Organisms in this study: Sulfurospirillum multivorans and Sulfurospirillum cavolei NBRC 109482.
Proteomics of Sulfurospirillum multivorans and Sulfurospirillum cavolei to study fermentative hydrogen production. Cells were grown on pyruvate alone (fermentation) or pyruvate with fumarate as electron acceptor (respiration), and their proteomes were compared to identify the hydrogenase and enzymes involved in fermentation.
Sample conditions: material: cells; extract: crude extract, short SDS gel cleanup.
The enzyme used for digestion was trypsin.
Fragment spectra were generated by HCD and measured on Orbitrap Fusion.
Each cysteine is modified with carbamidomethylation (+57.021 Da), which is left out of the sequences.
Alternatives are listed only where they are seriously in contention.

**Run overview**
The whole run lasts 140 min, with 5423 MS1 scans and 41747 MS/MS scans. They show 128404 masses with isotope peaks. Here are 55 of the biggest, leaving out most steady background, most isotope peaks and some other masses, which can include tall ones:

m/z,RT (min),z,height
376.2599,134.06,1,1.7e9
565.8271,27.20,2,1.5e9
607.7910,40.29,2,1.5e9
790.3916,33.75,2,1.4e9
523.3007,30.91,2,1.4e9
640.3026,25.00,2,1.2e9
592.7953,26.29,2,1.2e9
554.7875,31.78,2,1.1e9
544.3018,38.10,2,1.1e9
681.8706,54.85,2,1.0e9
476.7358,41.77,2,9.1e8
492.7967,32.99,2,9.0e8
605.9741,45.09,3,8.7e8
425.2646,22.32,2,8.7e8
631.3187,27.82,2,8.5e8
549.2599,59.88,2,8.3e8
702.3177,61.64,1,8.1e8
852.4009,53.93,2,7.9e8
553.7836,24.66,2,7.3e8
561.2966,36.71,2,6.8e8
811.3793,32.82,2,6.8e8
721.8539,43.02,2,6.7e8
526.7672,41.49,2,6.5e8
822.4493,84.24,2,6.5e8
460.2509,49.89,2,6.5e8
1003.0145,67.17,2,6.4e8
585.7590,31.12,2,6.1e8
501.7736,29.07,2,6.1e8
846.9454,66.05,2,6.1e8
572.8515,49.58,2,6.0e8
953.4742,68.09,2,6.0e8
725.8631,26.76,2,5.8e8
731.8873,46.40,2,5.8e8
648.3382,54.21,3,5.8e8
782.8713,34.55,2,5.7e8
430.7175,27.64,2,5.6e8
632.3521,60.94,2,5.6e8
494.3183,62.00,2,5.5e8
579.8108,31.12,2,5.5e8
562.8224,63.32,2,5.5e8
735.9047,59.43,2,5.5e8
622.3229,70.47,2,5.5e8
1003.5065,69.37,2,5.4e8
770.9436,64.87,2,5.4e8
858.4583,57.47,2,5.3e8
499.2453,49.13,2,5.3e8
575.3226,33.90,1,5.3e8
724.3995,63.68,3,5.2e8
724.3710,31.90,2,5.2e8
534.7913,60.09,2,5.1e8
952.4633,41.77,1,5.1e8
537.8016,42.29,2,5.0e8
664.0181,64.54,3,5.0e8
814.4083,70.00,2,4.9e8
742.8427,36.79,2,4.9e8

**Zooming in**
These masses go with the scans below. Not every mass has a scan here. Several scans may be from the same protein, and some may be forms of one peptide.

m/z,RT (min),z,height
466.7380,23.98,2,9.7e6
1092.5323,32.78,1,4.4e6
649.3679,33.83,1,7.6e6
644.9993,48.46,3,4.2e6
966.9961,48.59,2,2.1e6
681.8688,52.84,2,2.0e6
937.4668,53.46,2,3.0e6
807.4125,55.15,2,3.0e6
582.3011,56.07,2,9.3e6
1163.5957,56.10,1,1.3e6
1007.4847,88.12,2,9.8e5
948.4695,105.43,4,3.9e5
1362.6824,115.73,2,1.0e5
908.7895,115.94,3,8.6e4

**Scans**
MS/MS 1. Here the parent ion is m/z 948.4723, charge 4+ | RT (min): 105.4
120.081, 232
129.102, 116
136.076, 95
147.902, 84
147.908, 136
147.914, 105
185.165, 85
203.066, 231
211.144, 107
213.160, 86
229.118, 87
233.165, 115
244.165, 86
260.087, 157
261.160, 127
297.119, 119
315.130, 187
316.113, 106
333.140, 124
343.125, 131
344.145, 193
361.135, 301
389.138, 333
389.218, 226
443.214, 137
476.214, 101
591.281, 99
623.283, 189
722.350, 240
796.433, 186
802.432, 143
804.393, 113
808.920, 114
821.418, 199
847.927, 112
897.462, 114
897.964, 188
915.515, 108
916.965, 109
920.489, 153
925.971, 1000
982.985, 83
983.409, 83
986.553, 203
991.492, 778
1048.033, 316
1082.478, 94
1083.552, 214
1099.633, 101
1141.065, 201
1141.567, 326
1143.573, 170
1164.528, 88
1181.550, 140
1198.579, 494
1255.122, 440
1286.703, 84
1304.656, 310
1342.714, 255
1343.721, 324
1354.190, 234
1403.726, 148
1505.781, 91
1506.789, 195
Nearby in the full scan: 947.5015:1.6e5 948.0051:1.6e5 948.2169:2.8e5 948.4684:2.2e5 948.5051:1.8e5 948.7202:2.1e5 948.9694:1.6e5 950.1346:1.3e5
Sequence: SDGTPTYNFVVVIDDALMGVNEVIRGDDHLSNTPK picked at isotope +2, secure, 99%
From: Glutamate--tRNA ligase (gltX2, A0AA86E0Z8)
Peak assignments: 120.081 [immonium F]; 129.102 [y1-H2O+]; 136.076 [immonium Y]; 185.165 [VI-CO internal]; 203.066 [b2+]; 213.160 [VI internal]; 229.118 [ID internal]; 244.165 [y2+]; 260.087 [b3+]; 333.140 [a4+]; 343.125 [b4-H2O+]; 344.145 [IDD internal]; 361.135 [b4+]; 443.214 [VIDD internal]; 476.214 [PTYN internal]; 623.283 [PTYNF internal]; 722.350 [PTYNFV internal]; 796.433 [y7+]; 847.927 [y15++]; 897.462 [y16++]; 897.964 [y16++ isotope]; 916.965 [y17-H2O++]; 925.971 [y17++]; 982.985 [y18-NH3++]; 983.409 [b9+]; 991.492 [y18++]; 1048.033 [y19++]; 1082.478 [b10+]; 1083.552 [y20++]; 1141.065 [y21++]; 1141.567 [y21++ isotope]; 1143.573 [y31+++]; 1164.528 [b11-NH3+]; 1181.550 [b11+]; 1198.579 [y22++]; 1255.122 [y23++]; 1304.656 [y24++]; 1354.190 [y25++]; 1403.726 [y26++]

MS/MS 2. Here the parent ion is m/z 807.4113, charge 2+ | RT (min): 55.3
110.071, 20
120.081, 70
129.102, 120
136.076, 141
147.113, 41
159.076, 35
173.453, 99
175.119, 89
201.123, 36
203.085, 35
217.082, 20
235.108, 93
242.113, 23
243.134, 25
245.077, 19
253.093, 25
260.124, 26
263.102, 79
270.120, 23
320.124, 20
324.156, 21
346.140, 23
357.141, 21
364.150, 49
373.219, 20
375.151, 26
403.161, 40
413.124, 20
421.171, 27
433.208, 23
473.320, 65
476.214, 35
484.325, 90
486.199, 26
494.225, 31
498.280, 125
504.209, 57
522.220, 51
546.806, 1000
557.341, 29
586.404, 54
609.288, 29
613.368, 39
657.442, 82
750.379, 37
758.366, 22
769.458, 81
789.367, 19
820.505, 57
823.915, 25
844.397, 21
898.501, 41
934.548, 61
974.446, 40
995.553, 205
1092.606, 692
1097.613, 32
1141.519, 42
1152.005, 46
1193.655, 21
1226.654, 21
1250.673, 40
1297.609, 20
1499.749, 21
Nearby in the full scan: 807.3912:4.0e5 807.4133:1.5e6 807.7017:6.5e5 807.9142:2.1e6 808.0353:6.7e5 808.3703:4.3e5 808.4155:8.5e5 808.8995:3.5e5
Sequence: DFTGTPPEGVEPVIR, secure, 99%
From: Glutamate--tRNA ligase (gltX2, A0AA86E0Z8)
Peak assignments: 120.081 [immonium F]; 159.076 [TG internal]; 175.119 [y1+]; 235.108 [a2+]; 242.113 [TGT-H2O internal]; 260.124 [TGT internal]; 263.102 [b2+]; 324.156 [PPE internal]; 346.140 [b3-H2O+]; 364.150 [b3+]; 403.161 [b4-H2O+]; 421.171 [b4+]; 484.325 [y4+]; 494.225 [a5+]; 498.280 [y9++]; 504.209 [b5-H2O+]; 522.220 [b5+]; 546.806 [y10++]; 609.288 [PPEGVE internal]; 613.368 [y5+]; 769.458 [y7+]; 898.501 [y8+]; 995.553 [y9+]; 1092.606 [y10+]; 1193.655 [y11+]; 1250.673 [y12+]

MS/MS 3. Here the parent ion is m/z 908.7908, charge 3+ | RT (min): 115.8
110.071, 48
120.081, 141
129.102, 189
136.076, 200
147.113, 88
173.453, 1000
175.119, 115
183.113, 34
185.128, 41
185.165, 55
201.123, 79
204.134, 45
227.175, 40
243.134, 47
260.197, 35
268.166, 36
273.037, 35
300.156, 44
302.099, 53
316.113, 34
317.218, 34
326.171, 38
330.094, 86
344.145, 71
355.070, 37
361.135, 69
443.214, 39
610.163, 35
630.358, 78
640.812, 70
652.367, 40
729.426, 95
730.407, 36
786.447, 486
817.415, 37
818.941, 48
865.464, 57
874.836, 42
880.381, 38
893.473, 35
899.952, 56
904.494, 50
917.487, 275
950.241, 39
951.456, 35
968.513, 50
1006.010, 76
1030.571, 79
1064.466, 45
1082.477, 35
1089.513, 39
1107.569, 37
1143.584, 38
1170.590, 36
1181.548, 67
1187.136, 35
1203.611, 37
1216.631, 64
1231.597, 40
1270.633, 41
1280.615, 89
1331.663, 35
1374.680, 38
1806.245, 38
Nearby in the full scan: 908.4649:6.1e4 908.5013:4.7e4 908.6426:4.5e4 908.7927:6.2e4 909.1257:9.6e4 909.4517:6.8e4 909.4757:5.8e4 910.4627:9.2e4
Sequence: SDGTPTYNFVVVIDDALMGVNEVIR, secure, 99%
From: Glutamate--tRNA ligase (gltX2, A0AA86E0Z8)
Peak assignments: 120.081 [immonium F]; 136.076 [immonium Y]; 175.119 [y1+]; 300.156 [TPT internal]; 302.099 [DDA internal]; 344.145 [IDD internal]; 361.135 [b4+]; 443.214 [VIDD internal]; 630.358 [y5+]; 729.426 [y6+]; 786.447 [y7+]; 917.487 [y8+]; 1030.571 [y9+]; 1064.466 [b10-H2O+]; 1082.477 [b10+]; 1181.548 [b11+]; 1216.631 [y11+]; 1280.615 [b12+]; 1331.663 [y12+]

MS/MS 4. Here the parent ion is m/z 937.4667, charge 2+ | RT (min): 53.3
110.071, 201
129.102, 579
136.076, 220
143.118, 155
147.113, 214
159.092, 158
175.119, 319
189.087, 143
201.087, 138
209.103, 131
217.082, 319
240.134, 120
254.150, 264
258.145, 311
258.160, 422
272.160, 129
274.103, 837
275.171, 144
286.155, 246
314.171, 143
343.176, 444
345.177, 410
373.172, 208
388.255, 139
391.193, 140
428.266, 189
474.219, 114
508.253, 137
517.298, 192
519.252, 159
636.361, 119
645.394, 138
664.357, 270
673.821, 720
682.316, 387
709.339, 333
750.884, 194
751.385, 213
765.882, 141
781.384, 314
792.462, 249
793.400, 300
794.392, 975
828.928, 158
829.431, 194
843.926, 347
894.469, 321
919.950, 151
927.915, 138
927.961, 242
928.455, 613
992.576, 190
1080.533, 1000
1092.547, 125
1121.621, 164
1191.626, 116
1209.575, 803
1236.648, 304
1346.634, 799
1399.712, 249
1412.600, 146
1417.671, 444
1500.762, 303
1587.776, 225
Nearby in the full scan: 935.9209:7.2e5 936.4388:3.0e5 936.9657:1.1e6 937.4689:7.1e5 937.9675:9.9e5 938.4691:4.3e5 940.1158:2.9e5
Sequence: WVGLAHEGEIVYQSER picked at isotope +1, secure, 99%
From: Glutamate--tRNA ligase (gltX2, A0AA86E0Z8)
Peak assignments: 110.071 [immonium H]; 136.076 [immonium Y]; 159.092 [immonium W]; 175.119 [y1+]; 189.087 [SE-CO internal]; 209.103 [AH internal]; 217.082 [SE internal]; 258.160 [a2+]; 286.155 [b2+]; 343.176 [b3+]; 391.193 [y3+]; 519.252 [y4+]; 636.361 [a6+]; 664.357 [b6+]; 673.821 [y11++]; 682.316 [y5+]; 709.339 [y12++]; 765.882 [y13++]; 781.384 [y6+]; 793.400 [b7+]; 794.392 [y14++]; 843.926 [y15++]; 894.469 [y7+]; 927.961 [precursor-H2O++]; 928.455 [precursor-NH3++]; 1080.533 [y9+]; 1092.547 [b10+]; 1191.626 [b11+]; 1209.575 [y10+]; 1346.634 [y11+]; 1417.671 [y12+]; 1587.776 [y14+]

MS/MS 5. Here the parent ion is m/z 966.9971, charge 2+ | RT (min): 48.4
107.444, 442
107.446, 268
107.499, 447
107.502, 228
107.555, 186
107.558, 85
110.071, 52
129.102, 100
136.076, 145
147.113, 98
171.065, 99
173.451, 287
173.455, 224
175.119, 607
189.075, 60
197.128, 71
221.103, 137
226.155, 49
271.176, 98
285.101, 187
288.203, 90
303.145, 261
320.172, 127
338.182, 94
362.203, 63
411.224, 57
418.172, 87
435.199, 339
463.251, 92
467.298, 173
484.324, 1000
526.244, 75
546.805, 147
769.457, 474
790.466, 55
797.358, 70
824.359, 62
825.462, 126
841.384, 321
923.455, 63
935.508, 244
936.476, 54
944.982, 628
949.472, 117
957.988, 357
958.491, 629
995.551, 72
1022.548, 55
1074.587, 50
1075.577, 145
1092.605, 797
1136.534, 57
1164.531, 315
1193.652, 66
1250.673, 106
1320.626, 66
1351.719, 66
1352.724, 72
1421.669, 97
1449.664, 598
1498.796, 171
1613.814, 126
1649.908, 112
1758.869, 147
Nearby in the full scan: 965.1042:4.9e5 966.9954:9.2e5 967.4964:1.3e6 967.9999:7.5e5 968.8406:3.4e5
Compared with scan 2, this peptide measures about 319.17 Da heavier. Shared peaks include scan 2's y1+, y4+, y7+, y9+, y10+, y10++, y11+ and y12+. Moved by the same mass: that scan's b5+ to 841.384 (b7+ here).
Sequence: YRDFTGTPPEGVEPVIR, secure, 99%
From: Glutamate--tRNA ligase (gltX2, A0AA86E0Z8)
Peak assignments: 136.076 [immonium Y]; 175.119 [y1+]; 197.128 [PV internal]; 271.176 [y2-NH3+]; 288.203 [y2+]; 303.145 [b2-NH3+]; 320.172 [b2+]; 418.172 [b3-NH3+]; 435.199 [b3+]; 467.298 [y4-NH3+]; 484.324 [y4+]; 546.805 [y10++]; 769.457 [y7+]; 824.359 [b7-NH3+]; 841.384 [b7+]; 957.988 [precursor-H2O++]; 958.491 [precursor-H2O++ isotope]; 995.551 [y9+]; 1074.587 [y10-H2O+]; 1075.577 [y10-NH3+]; 1092.605 [y10+]; 1136.534 [a10+]; 1164.531 [b10+]; 1193.652 [y11+]; 1250.673 [y12+]; 1320.626 [b12+]; 1351.719 [y13+]; 1352.724 [y13+ isotope]; 1421.669 [a13+]; 1449.664 [b13+]; 1498.796 [y14+]; 1613.814 [y15+]; 1758.869 [b16+]

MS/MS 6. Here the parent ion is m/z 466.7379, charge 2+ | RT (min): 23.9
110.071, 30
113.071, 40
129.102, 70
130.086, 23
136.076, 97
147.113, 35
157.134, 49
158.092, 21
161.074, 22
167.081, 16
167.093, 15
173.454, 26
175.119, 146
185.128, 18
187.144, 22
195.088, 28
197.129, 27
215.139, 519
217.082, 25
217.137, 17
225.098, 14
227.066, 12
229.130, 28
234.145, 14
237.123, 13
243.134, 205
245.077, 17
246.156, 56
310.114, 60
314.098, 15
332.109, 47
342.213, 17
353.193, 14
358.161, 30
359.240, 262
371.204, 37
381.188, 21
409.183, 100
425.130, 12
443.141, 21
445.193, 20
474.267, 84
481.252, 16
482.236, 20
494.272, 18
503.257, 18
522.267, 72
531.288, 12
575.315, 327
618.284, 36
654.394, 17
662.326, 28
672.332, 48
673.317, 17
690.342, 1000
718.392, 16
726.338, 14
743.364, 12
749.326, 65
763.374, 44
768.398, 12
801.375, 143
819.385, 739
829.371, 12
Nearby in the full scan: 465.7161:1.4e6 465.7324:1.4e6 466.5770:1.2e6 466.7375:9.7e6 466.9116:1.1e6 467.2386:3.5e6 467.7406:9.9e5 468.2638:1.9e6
Sequence: IEDTDLAR, secure, 99%
From: Glutamate--tRNA ligase (gltX2, A0AA86E0Z8)
Peak assignments: 157.134 [LA-CO internal]; 158.092 [y1-NH3+]; 175.119 [y1+]; 185.128 [LA internal]; 215.139 [a2+]; 217.082 [DT internal]; 227.066 [ED-H2O internal]; 229.130 [y2-NH3+]; 243.134 [b2+]; 245.077 [ED internal]; 246.156 [y2+]; 314.098 [DTD-H2O internal]; 332.109 [DTD internal]; 342.213 [y3-NH3+]; 358.161 [b3+]; 359.240 [y3+]; 445.193 [DTDL internal]; 474.267 [y4+]; 575.315 [y5+]; 672.332 [y6-H2O+]; 673.317 [y6-NH3+]; 690.342 [y6+]; 801.375 [y7-H2O+]; 819.385 [y7+]

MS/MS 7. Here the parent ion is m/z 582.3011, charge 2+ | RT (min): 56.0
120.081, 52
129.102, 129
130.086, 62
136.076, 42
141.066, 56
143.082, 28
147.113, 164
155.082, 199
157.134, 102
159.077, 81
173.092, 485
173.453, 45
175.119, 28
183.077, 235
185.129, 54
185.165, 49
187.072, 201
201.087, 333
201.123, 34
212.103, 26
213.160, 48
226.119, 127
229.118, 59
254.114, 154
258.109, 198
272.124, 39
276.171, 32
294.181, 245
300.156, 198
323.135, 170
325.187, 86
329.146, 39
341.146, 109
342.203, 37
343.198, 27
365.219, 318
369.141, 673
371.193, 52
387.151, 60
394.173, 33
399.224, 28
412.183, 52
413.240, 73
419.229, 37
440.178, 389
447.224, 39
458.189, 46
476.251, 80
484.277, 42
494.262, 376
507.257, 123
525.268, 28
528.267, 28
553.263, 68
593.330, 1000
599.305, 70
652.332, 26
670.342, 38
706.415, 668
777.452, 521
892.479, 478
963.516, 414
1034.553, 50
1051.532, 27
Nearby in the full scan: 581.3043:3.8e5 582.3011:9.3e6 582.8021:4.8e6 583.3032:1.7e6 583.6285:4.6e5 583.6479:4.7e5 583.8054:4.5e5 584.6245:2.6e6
Sequence: EAADAIVEAFK, secure, 99%
From: Glutamate--tRNA ligase (gltX2, A0AA86E0Z8)
Peak assignments: 120.081 [immonium F]; 129.102 [y1-H2O+]; 130.086 [y1-NH3+]; 143.082 [AA internal]; 147.113 [y1+]; 157.134 [AI-CO internal]; 159.077 [AD-CO internal]; 173.092 [a2+]; 183.077 [b2-H2O+]; 185.129 [AI internal]; 185.165 [IV-CO internal]; 187.072 [AD internal]; 201.087 [b2+]; 201.123 [VE-CO internal]; 213.160 [IV internal]; 229.118 [VE internal]; 254.114 [b3-H2O+]; 258.109 [AAD internal]; 272.124 [b3+]; 276.171 [y2-H2O+]; 294.181 [y2+]; 300.156 [DAI internal]; 329.146 [AADA internal]; 342.203 [IVE internal]; 365.219 [y3+]; 369.141 [b4-H2O+]; 371.193 [ADAI internal]; 387.151 [b4+]; 399.224 [DAIV internal]; 413.240 [AIVE internal]; 440.178 [b5-H2O+]; 447.224 [VEAF internal]; 458.189 [b5+]; 476.251 [y4-H2O+]; 494.262 [y4+]; 553.263 [b6-H2O+]; 593.330 [y5+]; 652.332 [b7-H2O+]; 670.342 [b7+]; 706.415 [y6+]; 777.452 [y7+]; 892.479 [y8+]; 963.516 [y9+]; 1034.553 [y10+]

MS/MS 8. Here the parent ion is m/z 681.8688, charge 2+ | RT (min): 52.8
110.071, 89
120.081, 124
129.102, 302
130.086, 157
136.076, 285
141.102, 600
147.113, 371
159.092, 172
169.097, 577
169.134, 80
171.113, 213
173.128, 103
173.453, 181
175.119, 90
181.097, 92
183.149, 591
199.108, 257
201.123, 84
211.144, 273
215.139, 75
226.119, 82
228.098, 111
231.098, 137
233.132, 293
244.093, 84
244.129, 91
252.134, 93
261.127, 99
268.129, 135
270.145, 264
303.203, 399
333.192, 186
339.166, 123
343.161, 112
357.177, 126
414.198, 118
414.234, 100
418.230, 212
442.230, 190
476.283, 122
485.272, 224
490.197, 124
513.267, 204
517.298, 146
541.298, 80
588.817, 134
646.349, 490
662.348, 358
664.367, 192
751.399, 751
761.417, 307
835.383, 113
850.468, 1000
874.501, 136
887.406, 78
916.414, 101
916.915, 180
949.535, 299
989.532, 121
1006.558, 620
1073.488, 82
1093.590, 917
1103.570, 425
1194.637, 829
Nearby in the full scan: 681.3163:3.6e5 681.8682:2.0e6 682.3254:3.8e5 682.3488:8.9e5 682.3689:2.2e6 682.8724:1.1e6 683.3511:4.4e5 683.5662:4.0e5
Sequence: APTSGVVSFVDGVK, secure, 99%
From: Glutamate--tRNA ligase (gltX2, A0AA86E0Z8)
Peak assignments: 120.081 [immonium F]; 129.102 [y1-H2O+]; 130.086 [y1-NH3+]; 141.102 [a2+]; 147.113 [y1+]; 169.097 [b2+]; 171.113 [PT-CO internal]; 181.097 [PT-H2O internal]; 199.108 [PT internal]; 226.119 [SGV-H2O internal]; 244.129 [SGV internal]; 252.134 [b3-H2O+]; 270.145 [b3+]; 303.203 [y3+]; 339.166 [b4-H2O+]; 343.161 [PTSG internal]; 357.177 [b4+]; 414.198 [b5+]; 418.230 [y4+]; 442.230 [PTSGV internal]; 485.272 [a6+]; 513.267 [b6+]; 517.298 [y5+]; 541.298 [PTSGVV internal]; 588.817 [y12-H2O++]; 646.349 [y13++]; 664.367 [y6+]; 751.399 [y7+]; 850.468 [y8+]; 949.535 [y9+]; 989.532 [y10-NH3+]; 1006.558 [y10+]; 1093.590 [y11+]; 1194.637 [y12+]
Another precursor seems to contribute: M(+15.99)INDLVADSLTR, 2+, precursor 682.35. Ions: 175.119 [y1+]; 261.127 [b2+]; 476.283 [y4+]; 490.197 [b4+]; 662.348 [y6+]; 761.417 [y7+]; 874.501 [y8+]; 1103.570 [y10+]

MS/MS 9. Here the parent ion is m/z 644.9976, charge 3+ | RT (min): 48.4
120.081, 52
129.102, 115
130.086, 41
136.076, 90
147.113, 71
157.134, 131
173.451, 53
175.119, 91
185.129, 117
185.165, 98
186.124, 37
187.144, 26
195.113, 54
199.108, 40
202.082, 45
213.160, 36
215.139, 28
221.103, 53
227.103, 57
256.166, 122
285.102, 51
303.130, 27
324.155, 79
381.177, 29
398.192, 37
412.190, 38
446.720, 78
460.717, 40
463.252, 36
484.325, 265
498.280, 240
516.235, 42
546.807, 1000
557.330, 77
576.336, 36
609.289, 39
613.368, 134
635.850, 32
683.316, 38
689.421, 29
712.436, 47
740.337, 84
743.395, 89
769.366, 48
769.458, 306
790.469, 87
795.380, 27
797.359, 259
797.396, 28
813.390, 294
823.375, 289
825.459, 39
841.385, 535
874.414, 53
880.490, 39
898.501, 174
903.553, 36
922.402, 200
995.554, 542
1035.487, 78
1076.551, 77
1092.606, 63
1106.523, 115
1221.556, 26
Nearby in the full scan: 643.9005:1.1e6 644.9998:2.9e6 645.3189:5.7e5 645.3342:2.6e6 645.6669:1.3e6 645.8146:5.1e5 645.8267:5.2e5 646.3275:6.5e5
The same neutral mass as scan 5, at another charge and at about the same time. The peaks in common include that scan's b7+, y1+, y4+, y7+, y9+, y10+ and y10++.
Sequence: YRDFTGTPPEGVEPVIR, secure, 99%
From: Glutamate--tRNA ligase (gltX2, A0AA86E0Z8)
Peak assignments: 120.081 [immonium F]; 136.076 [immonium Y]; 175.119 [y1+]; 185.165 [VI-CO internal]; 195.113 [PP internal]; 199.108 [TP internal]; 213.160 [VI internal]; 227.103 [PE internal]; 324.155 [PPE internal]; 381.177 [PPEG internal]; 412.190 [b7-H2O++]; 460.717 [b8-H2O++]; 484.325 [y4+]; 498.280 [y9++]; 546.807 [y10++]; 609.289 [PPEGVE internal]; 613.368 [y5+]; 683.316 [b5+]; 712.436 [y6+]; 740.337 [b6+]; 769.458 [y7+]; 813.390 [a7+]; 823.375 [b7-H2O+]; 841.385 [b7+]; 880.490 [y8-H2O+]; 898.501 [y8+]; 995.554 [y9+]; 1035.487 [b9+]; 1092.606 [y10+]; 1221.556 [b11+]
Another precursor seems to contribute: M(+15.99)HPKDDKYITLITGASK, 3+, precursor 645.34. Ions: 147.113 [y1+]; 285.102 [b2+]; 463.252 [y5+]; 576.336 [y6+]; 689.421 [y7+]; 790.469 [y8+]; 903.553 [y9+]

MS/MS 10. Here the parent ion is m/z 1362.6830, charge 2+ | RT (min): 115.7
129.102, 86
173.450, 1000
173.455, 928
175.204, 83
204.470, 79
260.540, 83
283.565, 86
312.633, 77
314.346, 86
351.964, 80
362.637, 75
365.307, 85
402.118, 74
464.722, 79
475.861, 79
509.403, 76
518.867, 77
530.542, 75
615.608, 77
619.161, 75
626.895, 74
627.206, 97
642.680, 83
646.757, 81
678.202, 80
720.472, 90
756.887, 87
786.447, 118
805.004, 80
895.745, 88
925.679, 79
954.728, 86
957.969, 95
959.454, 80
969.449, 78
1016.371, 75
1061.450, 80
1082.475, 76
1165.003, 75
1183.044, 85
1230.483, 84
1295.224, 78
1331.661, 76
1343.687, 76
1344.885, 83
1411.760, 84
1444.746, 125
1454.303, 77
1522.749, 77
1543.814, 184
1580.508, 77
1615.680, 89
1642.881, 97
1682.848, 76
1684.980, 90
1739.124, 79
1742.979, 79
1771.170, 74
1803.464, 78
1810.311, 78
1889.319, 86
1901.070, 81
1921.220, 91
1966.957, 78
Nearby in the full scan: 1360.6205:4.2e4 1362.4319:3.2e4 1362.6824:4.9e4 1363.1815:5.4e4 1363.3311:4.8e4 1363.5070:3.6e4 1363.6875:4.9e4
The same neutral mass as scan 3, at another charge and at about the same time. Shared peaks include that scan's b10+, y7+ and y12+.
Sequence: SDGTPTYNFVVVIDDALMGVNEVIR, uncertain, 60%
From: Glutamate--tRNA ligase (gltX2, A0AA86E0Z8), if the peptide is right
Peak assignments: 786.447 [y7+]; 1082.475 [b10+]; 1331.661 [y12+]; 1444.746 [y13+]; 1543.814 [y14+]; 1642.881 [y15+]

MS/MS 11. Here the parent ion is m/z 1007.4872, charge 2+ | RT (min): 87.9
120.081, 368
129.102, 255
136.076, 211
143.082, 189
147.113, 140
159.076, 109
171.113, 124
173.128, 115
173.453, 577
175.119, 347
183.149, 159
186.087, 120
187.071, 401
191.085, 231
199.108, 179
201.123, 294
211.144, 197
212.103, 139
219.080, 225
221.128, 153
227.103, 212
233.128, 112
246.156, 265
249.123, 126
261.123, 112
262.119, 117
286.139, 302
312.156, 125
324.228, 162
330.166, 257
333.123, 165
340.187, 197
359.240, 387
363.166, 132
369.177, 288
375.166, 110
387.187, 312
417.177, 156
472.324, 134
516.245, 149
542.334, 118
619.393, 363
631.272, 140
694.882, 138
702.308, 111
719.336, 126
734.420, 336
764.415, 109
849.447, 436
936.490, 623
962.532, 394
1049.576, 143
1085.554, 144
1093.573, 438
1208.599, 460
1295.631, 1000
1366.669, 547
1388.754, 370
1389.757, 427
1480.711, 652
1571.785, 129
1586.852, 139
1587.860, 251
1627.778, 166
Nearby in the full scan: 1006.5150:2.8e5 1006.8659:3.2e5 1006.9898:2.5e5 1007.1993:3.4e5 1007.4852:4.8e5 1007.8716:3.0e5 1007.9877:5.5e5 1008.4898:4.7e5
Sequence: GEVTFNASDMLDDFIIAR, secure, 99%
From: Glutamate--tRNA ligase (gltX2, A0AA86E0Z8)
Peak assignments: 120.081 [immonium F]; 159.076 [a2+]; 173.128 [VT-CO internal]; 175.119 [y1+]; 186.087 [NA internal]; 187.071 [b2+]; 201.123 [VT internal]; 221.128 [TF-CO internal]; 246.156 [y2+]; 249.123 [TF internal]; 262.119 [FN internal]; 286.139 [b3+]; 312.156 [EVT-H2O internal]; 330.166 [EVT internal]; 359.240 [y3+]; 363.166 [TFN internal]; 369.177 [b4-H2O+]; 387.187 [b4+]; 472.324 [y4+]; 516.245 [b5-H2O+]; 619.393 [y5+]; 631.272 [b6-NH3+]; 702.308 [b7-NH3+]; 719.336 [b7+]; 734.420 [y6+]; 849.447 [y7+]; 962.532 [y8+]; 1093.573 [y9+]; 1208.599 [y10+]; 1295.631 [y11+]; 1366.669 [y12+]; 1480.711 [y13+]; 1627.778 [y14+]
Another precursor seems to contribute: SMNPYPIIFALANPTPEILPEEVHAVR, 3+, precursor 1006.87. Ions: 219.080 [b2+]; 333.123 [b3+]; 936.490 [y8+]; 1049.576 [y9+]; 1388.754 [y12+]; 1586.852 [y14+]

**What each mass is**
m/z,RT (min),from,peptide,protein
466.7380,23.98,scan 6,IEDTDLAR,gltX2
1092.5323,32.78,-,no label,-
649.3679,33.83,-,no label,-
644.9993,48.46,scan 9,YRDFTGTPPEGVEPVIR,gltX2
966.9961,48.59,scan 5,YRDFTGTPPEGVEPVIR,gltX2
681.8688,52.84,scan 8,APTSGVVSFVDGVK,gltX2
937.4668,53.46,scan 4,WVGLAHEGEIVYQSER picked at isotope +1,gltX2
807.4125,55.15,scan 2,DFTGTPPEGVEPVIR,gltX2
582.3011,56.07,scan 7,EAADAIVEAFK,gltX2
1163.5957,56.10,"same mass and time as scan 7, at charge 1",EAADAIVEAFK,gltX2
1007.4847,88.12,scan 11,GEVTFNASDMLDDFIIAR,gltX2
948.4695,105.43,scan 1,SDGTPTYNFVVVIDDALMGVNEVIRGDDHLSNTPK picked at isotope +2,gltX2
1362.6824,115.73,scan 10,SDGTPTYNFVVVIDDALMGVNEVIR (uncertain),"gltX2, if the peptide is right"
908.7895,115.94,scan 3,SDGTPTYNFVVVIDDALMGVNEVIR,gltX2

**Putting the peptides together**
- Scans 1, 2, 3, 4, 5, 6, 7, 8, 9 and 11: 9 peptides of Glutamate--tRNA ligase (gltX2, A0AA86E0Z8). These scans cover residues 40-47, 51-77, 124-140 and 143-209 of its 467 residues. Scan 10 may belong here too.